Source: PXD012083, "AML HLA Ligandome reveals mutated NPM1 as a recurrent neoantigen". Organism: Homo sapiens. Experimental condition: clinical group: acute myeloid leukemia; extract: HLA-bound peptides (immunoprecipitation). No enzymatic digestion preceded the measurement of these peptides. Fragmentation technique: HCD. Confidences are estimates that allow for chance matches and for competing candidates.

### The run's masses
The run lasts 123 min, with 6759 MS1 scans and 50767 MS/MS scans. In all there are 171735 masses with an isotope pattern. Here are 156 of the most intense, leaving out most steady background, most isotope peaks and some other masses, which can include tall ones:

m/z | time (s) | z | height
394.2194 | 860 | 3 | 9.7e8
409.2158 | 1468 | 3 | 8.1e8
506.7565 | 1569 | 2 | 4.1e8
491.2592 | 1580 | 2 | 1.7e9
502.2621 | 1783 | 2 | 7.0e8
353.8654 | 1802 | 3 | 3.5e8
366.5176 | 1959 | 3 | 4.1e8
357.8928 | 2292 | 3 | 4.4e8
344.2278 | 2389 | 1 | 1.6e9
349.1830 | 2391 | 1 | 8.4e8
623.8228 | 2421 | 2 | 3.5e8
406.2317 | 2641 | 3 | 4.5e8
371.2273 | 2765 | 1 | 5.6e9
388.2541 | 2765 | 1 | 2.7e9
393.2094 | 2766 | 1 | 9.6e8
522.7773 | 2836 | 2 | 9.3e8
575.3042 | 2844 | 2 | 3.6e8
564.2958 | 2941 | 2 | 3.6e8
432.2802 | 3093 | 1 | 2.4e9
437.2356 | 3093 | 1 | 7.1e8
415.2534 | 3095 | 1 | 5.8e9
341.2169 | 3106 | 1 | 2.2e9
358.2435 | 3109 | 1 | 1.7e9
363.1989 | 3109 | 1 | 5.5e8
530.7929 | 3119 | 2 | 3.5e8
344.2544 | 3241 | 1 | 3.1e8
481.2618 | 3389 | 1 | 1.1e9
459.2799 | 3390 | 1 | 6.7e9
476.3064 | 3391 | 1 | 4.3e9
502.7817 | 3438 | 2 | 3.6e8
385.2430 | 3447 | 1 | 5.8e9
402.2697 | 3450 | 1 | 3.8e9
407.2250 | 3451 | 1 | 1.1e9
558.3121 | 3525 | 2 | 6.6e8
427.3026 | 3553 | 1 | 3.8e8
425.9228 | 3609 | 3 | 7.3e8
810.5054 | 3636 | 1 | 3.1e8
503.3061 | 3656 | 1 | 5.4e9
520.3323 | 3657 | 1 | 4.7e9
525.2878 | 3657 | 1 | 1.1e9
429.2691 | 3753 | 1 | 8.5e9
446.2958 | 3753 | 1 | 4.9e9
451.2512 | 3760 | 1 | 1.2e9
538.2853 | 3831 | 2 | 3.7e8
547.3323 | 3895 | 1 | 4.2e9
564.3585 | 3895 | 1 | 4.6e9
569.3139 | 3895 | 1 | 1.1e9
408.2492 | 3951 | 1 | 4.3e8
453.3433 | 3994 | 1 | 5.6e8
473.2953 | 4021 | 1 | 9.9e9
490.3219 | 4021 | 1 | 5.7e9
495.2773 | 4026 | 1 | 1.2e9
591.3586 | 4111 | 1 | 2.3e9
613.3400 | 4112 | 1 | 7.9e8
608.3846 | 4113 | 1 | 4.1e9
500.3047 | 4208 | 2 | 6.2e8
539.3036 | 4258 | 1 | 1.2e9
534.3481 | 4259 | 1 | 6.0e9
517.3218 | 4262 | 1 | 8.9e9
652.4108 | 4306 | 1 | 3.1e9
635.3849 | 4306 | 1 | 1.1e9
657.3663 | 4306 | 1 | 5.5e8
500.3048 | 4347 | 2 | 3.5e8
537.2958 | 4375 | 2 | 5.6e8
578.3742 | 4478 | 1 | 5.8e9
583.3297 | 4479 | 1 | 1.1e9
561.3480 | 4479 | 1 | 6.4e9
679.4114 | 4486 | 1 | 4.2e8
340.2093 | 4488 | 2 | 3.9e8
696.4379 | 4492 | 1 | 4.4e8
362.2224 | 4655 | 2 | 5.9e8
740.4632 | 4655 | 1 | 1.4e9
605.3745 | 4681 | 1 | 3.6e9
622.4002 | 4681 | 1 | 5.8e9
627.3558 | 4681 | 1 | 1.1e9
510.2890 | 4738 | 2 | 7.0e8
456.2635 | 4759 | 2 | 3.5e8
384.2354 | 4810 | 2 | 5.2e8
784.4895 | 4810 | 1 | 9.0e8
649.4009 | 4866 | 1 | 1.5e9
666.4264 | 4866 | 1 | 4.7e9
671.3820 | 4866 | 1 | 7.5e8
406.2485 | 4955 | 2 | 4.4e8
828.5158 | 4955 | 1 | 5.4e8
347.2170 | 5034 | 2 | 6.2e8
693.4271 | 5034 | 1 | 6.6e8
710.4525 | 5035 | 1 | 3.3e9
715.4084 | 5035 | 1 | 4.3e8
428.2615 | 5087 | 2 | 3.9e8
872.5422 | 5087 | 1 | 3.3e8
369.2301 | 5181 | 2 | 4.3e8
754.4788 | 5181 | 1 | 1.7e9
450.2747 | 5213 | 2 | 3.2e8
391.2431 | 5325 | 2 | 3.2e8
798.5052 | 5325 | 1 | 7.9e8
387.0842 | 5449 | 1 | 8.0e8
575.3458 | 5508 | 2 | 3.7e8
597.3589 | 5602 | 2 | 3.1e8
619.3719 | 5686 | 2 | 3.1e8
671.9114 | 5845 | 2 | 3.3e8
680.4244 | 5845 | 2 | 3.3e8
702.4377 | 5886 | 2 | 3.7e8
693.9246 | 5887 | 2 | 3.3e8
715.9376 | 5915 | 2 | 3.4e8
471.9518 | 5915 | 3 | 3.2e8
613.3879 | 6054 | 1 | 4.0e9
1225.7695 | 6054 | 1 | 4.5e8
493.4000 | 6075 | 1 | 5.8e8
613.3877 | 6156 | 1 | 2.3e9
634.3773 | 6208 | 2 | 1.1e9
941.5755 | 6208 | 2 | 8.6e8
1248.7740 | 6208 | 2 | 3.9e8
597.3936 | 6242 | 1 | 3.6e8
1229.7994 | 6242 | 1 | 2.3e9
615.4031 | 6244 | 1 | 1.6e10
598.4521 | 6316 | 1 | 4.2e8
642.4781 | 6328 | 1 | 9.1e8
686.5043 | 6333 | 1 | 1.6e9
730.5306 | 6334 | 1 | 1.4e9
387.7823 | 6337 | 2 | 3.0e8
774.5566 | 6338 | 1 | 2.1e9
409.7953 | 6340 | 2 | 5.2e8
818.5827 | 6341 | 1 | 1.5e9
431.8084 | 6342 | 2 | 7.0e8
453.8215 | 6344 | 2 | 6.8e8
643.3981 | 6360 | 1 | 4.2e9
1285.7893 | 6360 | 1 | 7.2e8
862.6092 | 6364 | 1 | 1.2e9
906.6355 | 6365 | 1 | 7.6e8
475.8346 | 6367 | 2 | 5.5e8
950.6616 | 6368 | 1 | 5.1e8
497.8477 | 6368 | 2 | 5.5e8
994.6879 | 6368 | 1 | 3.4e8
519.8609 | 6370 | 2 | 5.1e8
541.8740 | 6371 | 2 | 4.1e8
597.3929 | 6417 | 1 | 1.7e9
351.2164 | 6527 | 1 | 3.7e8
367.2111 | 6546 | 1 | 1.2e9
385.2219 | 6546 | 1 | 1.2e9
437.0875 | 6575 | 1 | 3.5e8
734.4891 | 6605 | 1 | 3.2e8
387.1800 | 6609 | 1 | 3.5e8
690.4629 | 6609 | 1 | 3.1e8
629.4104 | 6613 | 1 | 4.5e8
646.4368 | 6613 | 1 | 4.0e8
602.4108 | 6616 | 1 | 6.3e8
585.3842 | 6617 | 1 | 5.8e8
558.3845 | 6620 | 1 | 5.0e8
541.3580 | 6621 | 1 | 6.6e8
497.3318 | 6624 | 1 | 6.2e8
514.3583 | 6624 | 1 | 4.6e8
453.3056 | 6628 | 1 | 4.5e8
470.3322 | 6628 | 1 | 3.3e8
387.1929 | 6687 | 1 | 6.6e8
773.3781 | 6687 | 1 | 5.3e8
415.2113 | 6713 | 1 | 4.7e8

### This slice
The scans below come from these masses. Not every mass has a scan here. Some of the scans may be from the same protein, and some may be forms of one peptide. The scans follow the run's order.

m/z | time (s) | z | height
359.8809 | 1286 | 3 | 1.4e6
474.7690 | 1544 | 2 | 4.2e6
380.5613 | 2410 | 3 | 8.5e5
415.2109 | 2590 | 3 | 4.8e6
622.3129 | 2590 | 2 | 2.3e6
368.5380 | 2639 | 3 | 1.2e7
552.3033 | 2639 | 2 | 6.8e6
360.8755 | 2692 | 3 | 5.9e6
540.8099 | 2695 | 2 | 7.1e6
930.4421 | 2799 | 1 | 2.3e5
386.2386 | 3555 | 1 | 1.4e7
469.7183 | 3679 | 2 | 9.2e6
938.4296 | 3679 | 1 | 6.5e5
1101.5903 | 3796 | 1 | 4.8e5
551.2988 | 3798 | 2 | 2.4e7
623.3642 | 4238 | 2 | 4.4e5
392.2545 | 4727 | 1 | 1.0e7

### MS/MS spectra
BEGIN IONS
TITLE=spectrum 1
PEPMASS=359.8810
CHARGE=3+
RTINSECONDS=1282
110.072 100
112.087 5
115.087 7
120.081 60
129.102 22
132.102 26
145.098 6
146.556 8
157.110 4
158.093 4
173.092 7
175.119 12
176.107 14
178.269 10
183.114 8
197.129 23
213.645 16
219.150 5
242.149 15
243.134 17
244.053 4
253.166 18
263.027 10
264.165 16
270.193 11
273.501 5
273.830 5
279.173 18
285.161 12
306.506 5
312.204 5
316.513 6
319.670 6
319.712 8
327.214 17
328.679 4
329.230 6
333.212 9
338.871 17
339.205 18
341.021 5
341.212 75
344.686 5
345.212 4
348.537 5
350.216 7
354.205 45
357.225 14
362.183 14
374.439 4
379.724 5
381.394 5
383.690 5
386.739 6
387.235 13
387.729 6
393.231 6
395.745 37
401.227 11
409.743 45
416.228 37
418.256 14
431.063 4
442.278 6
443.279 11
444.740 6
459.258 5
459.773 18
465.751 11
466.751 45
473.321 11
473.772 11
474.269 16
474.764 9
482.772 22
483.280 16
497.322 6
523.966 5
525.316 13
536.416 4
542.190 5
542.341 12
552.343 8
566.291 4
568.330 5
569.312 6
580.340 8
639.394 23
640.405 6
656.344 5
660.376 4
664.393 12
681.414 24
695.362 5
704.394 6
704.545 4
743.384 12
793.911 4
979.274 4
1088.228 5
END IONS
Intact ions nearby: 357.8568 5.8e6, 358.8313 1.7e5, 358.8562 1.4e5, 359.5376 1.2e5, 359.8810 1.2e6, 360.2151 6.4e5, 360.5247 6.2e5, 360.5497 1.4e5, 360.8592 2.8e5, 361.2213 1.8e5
Proposed peptide: LRSPARHQL (0.99)
Peak assignments:
110.07: imm. H
112.09: imm. R-NH3
132.10: y1
242.15: y2-H2O
243.13: y2-NH3
253.17: b2-NH3
270.19: b2
329.23: a3
341.21: b6 2+
354.21: precursor-NH3 3+
357.23: b3
401.23: b7-NH3 2+
409.74: b7 2+
473.77: b8 2+
482.77: y8 2+
497.32: a5
525.32: b5
664.39: b6-NH3
681.41: b6

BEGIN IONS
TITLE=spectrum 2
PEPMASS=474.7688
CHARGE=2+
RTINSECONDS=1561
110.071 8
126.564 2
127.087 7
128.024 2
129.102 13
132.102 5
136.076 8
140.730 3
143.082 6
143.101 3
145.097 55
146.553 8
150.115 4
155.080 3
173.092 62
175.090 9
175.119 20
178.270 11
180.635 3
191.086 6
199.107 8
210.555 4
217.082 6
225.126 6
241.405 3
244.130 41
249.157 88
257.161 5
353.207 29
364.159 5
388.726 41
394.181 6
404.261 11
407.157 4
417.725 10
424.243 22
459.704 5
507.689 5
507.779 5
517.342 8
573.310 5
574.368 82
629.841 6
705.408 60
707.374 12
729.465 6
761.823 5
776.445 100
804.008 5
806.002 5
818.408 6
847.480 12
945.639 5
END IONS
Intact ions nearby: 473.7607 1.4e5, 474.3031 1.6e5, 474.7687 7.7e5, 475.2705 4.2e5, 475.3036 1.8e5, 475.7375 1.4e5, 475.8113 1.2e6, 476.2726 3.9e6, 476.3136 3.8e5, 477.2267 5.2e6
Proposed peptide: TAAMGLKTR (0.99)
Peak assignments:
143.08: int AA
145.10: a2
155.08: b2-H2O
173.09: b2
175.12: y1
244.13: b3
353.21: y6 2+
388.73: y7 2+
404.26: y3
424.24: y8 2+
517.34: y4
574.37: y5
705.41: y6
776.45: y7
847.48: y8

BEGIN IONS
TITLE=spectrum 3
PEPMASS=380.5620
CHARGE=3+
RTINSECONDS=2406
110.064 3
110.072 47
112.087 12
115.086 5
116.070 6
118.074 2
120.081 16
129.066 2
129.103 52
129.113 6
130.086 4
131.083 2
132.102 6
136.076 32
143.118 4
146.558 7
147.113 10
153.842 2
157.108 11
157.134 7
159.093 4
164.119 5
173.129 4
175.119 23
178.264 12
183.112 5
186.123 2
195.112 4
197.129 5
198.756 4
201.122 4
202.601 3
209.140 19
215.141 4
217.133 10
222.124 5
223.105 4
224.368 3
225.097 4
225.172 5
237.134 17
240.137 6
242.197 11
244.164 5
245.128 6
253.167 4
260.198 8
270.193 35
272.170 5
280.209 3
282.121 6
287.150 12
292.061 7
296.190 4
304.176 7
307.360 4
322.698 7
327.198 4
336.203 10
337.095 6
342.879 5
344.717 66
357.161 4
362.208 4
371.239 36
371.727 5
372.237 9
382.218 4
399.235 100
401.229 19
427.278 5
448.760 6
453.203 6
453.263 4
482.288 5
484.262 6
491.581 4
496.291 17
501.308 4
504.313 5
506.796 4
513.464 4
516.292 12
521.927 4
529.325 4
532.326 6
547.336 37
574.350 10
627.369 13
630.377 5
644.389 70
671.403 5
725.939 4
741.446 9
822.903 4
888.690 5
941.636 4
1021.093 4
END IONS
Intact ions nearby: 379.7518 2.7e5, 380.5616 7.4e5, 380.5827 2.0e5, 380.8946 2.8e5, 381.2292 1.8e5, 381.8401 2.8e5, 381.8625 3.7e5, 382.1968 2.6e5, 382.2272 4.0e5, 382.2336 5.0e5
Proposed peptide: RLEPPFRPK (0.95)
Peak assignments:
112.09: imm. R-NH3
120.08: imm. F
129.10: y1-H2O
129.11: a1
130.09: y1-NH3
147.11: y1
240.14: b4-NH3 2+
242.20: a2
244.16: y2
253.17: b2-NH3
270.19: b2
322.70: y5 2+
371.24: a3
399.24: b3
401.23: int PFR
448.76: b7 2+
496.29: b4
529.33: y4-H2O
547.34: y4
644.39: y5
741.45: y6

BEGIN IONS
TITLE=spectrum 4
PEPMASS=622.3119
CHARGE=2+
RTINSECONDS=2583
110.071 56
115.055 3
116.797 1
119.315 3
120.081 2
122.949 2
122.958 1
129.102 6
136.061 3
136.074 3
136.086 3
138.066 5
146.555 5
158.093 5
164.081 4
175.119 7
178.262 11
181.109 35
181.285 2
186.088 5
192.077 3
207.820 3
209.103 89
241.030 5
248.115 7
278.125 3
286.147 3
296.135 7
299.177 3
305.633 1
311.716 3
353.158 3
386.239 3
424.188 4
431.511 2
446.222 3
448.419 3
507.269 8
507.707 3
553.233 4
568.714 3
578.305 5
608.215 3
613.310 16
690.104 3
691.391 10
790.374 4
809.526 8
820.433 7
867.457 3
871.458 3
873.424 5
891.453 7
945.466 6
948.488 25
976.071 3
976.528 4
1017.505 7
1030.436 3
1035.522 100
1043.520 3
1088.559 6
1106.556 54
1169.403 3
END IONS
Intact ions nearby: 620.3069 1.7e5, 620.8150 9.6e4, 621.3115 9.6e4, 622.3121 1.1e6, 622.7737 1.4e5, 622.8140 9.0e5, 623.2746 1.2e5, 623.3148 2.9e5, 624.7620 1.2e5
Proposed peptide: HASGAELAGFQR (0.99)
Peak assignments:
110.07: imm. H
120.08: imm. F
158.09: y1-NH3
175.12: y1
181.11: a2
209.10: b2
278.13: b3-H2O
286.15: y2-NH3
296.14: b3
353.16: b4
424.19: b5
507.27: y4
553.23: b6
578.31: y5
613.31: precursor-H2O 2+
691.39: y6
820.43: y7
891.45: y8
948.49: y9
1017.51: y10-H2O
1035.52: y10
1088.56: y11-H2O
1106.56: y11

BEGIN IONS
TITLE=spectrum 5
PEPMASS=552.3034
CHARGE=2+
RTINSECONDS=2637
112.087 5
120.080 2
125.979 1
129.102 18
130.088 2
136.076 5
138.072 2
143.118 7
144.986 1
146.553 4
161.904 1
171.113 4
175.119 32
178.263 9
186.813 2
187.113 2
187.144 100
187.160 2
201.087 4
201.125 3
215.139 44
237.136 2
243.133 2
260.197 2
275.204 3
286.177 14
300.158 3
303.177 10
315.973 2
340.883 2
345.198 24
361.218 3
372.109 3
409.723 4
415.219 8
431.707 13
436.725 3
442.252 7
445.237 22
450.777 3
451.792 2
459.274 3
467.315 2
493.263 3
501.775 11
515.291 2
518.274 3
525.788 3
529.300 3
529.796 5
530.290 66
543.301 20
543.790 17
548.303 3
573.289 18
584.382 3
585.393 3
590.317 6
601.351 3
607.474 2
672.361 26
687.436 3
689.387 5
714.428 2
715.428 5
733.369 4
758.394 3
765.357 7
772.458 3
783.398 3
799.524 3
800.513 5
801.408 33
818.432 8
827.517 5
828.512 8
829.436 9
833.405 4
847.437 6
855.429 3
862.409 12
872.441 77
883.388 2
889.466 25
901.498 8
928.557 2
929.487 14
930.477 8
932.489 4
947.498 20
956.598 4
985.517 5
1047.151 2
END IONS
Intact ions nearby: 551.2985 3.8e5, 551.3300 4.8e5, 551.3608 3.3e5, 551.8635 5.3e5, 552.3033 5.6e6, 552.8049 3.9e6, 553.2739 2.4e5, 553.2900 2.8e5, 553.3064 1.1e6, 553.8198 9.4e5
Proposed peptide: TLAEVMRQR (0.99)
Peak assignments:
112.09: imm. R-NH3
175.12: y1
187.14: a2
201.09: int AE
215.14: b2
286.18: b3
300.16: int AEV
303.18: y2
345.20: y5 2+
409.72: y6 2+
415.22: b4
436.73: y7-NH3 2+
442.25: y3-NH3
445.24: y7 2+
459.27: y3
493.26: y8-NH3 2+
501.78: y8 2+
543.30: precursor-H2O 2+
543.79: precursor-NH3 2+
573.29: y4-NH3
590.32: y4
672.36: y5-NH3
689.39: y5
801.41: y6-NH3
818.43: y6
872.44: y7-NH3
889.47: y7
901.50: a8
929.49: b8
985.52: y8-NH3

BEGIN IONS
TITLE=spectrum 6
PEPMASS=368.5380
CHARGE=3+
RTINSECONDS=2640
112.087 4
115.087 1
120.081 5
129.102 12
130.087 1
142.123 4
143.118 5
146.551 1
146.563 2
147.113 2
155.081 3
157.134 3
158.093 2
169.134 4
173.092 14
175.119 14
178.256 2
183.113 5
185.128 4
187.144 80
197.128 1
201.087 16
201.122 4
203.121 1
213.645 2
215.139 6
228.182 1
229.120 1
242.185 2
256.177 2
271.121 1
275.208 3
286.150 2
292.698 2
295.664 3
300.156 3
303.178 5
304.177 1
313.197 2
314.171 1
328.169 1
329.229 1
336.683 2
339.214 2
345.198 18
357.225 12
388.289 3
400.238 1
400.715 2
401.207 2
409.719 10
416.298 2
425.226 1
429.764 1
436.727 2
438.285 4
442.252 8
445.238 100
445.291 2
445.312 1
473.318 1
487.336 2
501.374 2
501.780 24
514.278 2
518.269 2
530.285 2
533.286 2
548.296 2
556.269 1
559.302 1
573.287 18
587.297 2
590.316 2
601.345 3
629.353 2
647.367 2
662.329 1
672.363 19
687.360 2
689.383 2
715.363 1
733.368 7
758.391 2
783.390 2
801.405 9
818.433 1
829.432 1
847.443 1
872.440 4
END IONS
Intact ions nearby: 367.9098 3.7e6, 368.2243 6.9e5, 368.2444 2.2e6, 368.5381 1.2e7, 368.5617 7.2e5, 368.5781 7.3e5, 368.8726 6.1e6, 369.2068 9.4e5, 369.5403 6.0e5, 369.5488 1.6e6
The same neutral mass as scan 5, at another charge and at about the same time. The peaks in common include that scan's y2, y4, y5, y5 2+, y6, y6 2+, y7 2+ and y8 2+.
Proposed peptide: TLAEVMRQR (0.99)
Peak assignments:
112.09: imm. R-NH3
157.13: int LA-CO
158.09: y1-NH3
173.09: int AE-CO
175.12: y1
185.13: int LA
187.14: a2
197.13: b2-H2O
201.09: int AE
201.12: int EV-CO
215.14: b2
229.12: int EV
286.15: y2-NH3
295.66: y4 2+
300.16: int AEV
303.18: y2
314.17: int LAE
336.68: y5-NH3 2+
345.20: y5 2+
400.72: y6-H2O 2+
401.21: y6-NH3 2+
409.72: y6 2+
436.73: y7-NH3 2+
442.25: y3-NH3
445.24: y7 2+
501.78: y8 2+
590.32: y4
672.36: y5-NH3
689.38: y5
801.41: y6-NH3
818.43: y6
872.44: y7-NH3

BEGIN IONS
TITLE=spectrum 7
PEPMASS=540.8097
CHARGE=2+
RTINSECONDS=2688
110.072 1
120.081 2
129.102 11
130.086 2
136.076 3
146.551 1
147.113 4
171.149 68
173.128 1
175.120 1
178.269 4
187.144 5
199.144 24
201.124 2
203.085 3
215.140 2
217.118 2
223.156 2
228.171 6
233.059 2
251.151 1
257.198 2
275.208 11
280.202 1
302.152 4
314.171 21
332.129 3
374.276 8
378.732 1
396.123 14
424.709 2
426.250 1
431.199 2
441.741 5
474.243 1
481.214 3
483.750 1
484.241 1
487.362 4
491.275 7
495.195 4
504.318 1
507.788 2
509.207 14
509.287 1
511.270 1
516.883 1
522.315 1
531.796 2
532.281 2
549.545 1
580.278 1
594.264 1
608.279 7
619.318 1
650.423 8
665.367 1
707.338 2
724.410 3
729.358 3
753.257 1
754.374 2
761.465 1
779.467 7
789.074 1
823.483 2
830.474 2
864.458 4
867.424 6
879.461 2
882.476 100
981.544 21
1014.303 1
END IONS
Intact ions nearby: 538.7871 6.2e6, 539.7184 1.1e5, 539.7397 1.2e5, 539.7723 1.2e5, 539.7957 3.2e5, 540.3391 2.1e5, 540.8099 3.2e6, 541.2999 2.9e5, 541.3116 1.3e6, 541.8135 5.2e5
Proposed peptide: VVCEYIVKK (0.99)
Peak assignments:
129.10: y1-H2O
130.09: y1-NH3
136.08: imm. Y
147.11: y1
171.15: a2
199.14: b2
203.09: int VC
228.17: int VK
233.06: int CE
257.20: y2-H2O
275.21: y2
302.15: b3
332.13: int VCE
374.28: y3
396.12: int CEY
431.20: b4
441.74: y7 2+
487.36: y4
491.28: y8 2+
504.32: int YIVK
509.21: int CEYI
594.26: b5
650.42: y5
707.34: b6
779.47: y6
864.46: y7-H2O
882.48: y7
981.54: y8

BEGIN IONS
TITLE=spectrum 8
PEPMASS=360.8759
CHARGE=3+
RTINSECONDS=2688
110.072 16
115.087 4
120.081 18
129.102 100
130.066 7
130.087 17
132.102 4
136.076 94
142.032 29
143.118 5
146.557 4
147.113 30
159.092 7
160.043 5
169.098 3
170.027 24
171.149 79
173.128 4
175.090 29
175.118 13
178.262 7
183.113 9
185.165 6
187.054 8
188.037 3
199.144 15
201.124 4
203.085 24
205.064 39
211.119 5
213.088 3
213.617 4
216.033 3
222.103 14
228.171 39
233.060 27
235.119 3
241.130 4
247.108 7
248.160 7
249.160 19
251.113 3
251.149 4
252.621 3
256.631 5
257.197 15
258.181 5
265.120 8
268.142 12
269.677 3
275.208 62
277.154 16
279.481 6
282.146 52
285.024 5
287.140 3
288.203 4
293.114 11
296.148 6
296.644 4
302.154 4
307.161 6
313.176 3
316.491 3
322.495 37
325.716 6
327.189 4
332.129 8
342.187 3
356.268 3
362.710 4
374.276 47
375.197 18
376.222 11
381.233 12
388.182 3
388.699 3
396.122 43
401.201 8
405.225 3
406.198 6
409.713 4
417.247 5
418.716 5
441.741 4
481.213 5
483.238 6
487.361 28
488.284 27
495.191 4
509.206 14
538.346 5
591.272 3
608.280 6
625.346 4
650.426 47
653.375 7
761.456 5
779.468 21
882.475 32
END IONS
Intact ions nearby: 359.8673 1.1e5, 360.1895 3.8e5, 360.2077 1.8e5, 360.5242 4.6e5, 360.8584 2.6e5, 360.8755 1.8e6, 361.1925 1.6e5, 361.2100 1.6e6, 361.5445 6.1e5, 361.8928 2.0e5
The same neutral mass as scan 7, at another charge and at about the same time. Shared peaks include scan 7's y1, y2, y3, y4, y5, y6, y7 and y7 2+.
Proposed peptide: VVCEYIVKK (0.99)
Peak assignments:
129.10: y1-H2O
130.09: y1-NH3
136.08: imm. Y
147.11: y1
171.15: a2
199.14: b2
257.20: y2-H2O
258.18: y2-NH3
275.21: y2
302.15: b3
325.72: y5 2+
332.13: int VCE
356.27: y3-H2O
374.28: y3
376.22: int YIV
381.23: y6-H2O 2+
396.12: int CEY
406.20: int EYI
441.74: y7 2+
487.36: y4
495.19: int VCEY
509.21: int CEYI
650.43: y5
761.46: y6-H2O
779.47: y6
882.48: y7

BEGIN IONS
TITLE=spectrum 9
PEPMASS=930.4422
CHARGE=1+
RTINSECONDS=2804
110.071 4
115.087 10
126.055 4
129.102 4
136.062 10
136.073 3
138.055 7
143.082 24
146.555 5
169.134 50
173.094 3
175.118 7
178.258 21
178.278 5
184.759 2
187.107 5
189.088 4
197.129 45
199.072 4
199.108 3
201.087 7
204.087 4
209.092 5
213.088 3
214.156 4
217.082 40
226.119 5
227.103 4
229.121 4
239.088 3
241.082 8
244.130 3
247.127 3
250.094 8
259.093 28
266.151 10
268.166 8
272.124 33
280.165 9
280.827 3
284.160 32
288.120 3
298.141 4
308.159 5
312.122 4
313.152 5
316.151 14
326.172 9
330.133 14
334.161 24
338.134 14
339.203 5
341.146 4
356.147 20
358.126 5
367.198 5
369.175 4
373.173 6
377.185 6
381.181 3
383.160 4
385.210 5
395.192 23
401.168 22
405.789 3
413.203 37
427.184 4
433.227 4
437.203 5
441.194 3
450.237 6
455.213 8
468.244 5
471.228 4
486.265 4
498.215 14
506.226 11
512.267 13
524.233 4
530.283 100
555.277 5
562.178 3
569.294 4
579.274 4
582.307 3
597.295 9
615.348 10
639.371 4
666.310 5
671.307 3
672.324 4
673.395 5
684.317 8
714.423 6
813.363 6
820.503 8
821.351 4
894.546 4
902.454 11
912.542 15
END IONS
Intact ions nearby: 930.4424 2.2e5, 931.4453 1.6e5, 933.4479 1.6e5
Proposed peptide: AAEEPVSEV (0.99)
Peak assignments:
115.09: a2
143.08: b2
244.13: a3
247.13: y2
266.15: int PVS-H2O
272.12: b3
284.16: int PVS
308.16: int EPV-H2O
316.15: y3-H2O
326.17: int EPV
334.16: y3
338.13: int EEP-H2O
356.15: int EEP
373.17: a4
383.16: b4-H2O
401.17: b4
413.20: int EPVS
427.18: int AEEP
433.23: y4
455.21: int EEPV
498.22: b5
512.27: y5-H2O
530.28: y5
569.29: a6
579.27: b6-H2O
597.30: b6
666.31: b7-H2O
684.32: b7
813.36: b8

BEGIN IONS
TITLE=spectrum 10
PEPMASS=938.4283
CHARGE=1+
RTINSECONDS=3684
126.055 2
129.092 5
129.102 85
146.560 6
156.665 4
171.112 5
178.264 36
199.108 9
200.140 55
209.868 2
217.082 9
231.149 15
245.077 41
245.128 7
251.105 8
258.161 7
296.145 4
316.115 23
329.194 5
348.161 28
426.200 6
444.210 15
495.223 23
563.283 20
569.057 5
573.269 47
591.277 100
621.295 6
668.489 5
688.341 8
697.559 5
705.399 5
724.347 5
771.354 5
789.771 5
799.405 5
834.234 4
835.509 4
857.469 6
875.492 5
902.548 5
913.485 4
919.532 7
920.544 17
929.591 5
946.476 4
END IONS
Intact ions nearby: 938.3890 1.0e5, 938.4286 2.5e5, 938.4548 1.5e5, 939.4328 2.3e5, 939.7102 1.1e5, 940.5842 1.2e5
Proposed peptide: DEAKFPTM (0.98)
Peak assignments:
171.11: int PT-CO
199.11: int PT
200.14: int AK
217.08: a2
245.08: b2
245.13: int FP
251.11: y2
316.12: b3
348.16: y3
426.20: b4-H2O
444.21: b4
495.22: y4
563.28: a5
573.27: b5-H2O
591.28: b5
688.34: b6
771.35: b7-H2O

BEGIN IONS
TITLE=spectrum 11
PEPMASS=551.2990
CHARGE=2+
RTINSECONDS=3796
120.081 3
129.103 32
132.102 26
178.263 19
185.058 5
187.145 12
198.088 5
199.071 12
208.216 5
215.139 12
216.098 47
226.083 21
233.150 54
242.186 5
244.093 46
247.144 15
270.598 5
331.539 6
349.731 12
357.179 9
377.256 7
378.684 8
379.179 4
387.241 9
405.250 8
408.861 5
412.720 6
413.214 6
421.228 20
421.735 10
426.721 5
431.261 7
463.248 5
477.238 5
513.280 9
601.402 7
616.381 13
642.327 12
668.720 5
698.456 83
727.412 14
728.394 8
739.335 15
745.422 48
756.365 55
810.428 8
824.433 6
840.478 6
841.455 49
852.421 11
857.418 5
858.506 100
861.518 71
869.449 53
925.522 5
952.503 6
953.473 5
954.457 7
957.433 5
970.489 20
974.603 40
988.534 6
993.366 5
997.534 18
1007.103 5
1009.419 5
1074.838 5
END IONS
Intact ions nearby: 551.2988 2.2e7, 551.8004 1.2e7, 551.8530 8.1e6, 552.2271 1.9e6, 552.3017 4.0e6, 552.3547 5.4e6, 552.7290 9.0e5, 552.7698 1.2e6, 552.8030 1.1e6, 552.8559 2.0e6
Proposed peptide: NELERNITI (0.99)
Peak assignments:
132.10: y1
215.14: y2-H2O
216.10: a2
226.08: b2-H2O
233.15: y2
244.09: b2
357.18: b3
378.68: b6 2+
426.72: b7-NH3 2+
477.24: b8-NH3 2+
513.28: int LERN
616.38: y5
642.33: b5
727.41: y6-H2O
728.39: y6-NH3
739.34: b6-NH3
745.42: y6
756.37: b6
841.46: a7
852.42: b7-NH3
858.51: y7
869.45: b7
953.47: b8-NH3
970.49: b8
Another precursor seems to contribute: KLYPTLVIR, 2+, precursor 551.85. Ions: b2 242.19, b3 405.25, y5 601.40, y6 698.46, y7 861.52, y8 974.60

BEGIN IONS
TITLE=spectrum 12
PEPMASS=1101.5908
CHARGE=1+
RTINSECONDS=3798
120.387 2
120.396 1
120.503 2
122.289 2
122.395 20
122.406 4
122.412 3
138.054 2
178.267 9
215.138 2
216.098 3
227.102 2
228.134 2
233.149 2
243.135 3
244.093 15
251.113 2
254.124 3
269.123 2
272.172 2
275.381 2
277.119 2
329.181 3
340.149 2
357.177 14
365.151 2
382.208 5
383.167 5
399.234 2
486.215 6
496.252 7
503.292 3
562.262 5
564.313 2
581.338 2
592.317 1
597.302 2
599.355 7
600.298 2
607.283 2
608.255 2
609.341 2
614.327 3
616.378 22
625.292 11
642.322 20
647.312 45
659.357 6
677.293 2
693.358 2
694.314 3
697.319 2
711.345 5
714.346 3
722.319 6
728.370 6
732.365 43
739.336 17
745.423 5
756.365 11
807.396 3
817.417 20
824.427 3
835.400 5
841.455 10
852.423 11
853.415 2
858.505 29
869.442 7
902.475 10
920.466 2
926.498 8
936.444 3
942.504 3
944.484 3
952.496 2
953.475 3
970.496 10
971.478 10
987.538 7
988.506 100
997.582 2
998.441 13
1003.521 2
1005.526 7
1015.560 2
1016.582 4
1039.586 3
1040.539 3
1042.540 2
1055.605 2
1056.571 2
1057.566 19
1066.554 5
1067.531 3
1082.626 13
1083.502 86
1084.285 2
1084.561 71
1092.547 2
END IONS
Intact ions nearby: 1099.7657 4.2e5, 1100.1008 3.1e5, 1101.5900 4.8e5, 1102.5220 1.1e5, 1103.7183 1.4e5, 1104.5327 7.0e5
The same neutral mass as scan 11, at another charge and at about the same time. Recurring here: scan 11's b5, b6, b7, b8, y2, y5, y6 and y7.
Proposed peptide: NELERNITI (0.99)
Peak assignments:
215.14: y2-H2O
216.10: a2
233.15: y2
244.09: b2
329.18: a3
357.18: b3
399.23: int LER
486.22: b4
599.36: y5-NH3
614.33: a5
616.38: y5
625.29: b5-NH3
642.32: b5
728.37: a6
739.34: b6-NH3
745.42: y6
756.37: b6
841.46: a7
852.42: b7-NH3
858.51: y7
869.44: b7
942.50: a8
953.48: b8-NH3
970.50: b8
987.54: y8
1084.56: precursor-NH3

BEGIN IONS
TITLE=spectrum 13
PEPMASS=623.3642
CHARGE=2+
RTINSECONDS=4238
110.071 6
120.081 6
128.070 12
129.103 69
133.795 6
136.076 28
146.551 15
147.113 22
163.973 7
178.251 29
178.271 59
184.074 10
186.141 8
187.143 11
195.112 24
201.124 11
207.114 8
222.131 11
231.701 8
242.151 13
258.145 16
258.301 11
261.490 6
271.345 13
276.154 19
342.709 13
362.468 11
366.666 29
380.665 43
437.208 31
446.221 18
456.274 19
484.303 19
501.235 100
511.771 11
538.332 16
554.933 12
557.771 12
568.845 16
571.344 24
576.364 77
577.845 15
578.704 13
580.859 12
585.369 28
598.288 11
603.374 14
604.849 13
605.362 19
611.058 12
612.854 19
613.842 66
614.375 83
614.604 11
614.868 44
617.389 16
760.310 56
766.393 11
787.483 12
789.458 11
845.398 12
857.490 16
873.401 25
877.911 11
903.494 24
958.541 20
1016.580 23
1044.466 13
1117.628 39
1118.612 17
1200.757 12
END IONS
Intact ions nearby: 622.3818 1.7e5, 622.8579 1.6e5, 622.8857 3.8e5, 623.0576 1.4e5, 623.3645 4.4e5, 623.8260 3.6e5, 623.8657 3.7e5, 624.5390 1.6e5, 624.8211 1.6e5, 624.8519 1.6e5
Proposed peptide: KTINWTLLEK (0.90)
Peak assignments:
129.10: y1-H2O
147.11: y1
258.15: y2-H2O
276.15: y2
603.37: y5
789.46: y6
857.49: b7
903.49: y7
1016.58: y8
1117.63: y9

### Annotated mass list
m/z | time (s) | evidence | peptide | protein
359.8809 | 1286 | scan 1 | LRSPARHQL | CLUH
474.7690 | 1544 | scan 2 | TAAMGLKTR | SREBF2
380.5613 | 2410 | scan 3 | RLEPPFRPK | PRKCD
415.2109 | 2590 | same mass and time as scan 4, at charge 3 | HASGAELAGFQR | SREBF2
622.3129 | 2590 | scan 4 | HASGAELAGFQR | SREBF2
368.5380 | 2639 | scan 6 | TLAEVMRQR | CLUH
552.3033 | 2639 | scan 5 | TLAEVMRQR | CLUH
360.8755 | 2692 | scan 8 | VVCEYIVKK | EIF2S3 (or a close relative)
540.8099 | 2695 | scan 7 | VVCEYIVKK | EIF2S3 (or a close relative)
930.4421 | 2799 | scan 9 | AAEEPVSEV | PRKCD
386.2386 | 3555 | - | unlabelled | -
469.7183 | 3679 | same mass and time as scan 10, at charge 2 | DEAKFPTM | PRKCD
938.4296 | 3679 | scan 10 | DEAKFPTM | PRKCD
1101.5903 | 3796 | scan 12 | NELERNITI | EIF2S3 (or a close relative)
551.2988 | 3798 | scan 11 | NELERNITI | EIF2S3 (or a close relative)
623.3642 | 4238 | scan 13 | KTINWTLLEK | PRKCD
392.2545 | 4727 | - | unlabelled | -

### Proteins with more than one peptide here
- Scans 1, 5 and 6: 2 peptides of Clustered mitochondria protein homolog (CLUH, O75153). These scans cover residues 774-782 and 797-805 of its 1309 residues.
- Scans 2 and 4: 2 peptides of Sterol regulatory element-binding protein 2 (SREBF2, Q12772). These scans cover residues 719-727 and 1002-1013 of its 1141 residues.
- Scans 3, 9, 10 and 13: 4 peptides of Protein kinase C delta type (PRKCD, Q05655). These scans cover residues 76-84, 135-142, 604-613 and 615-623 of its 676 residues.
- Scans 7, 8, 11 and 12: 2 peptides of Eukaryotic translation initiation factor 2 subunit 3 (EIF2S3, P41091). These scans cover residues 71-79 and 234-242 of its 472 residues. Each could also come from a close relative.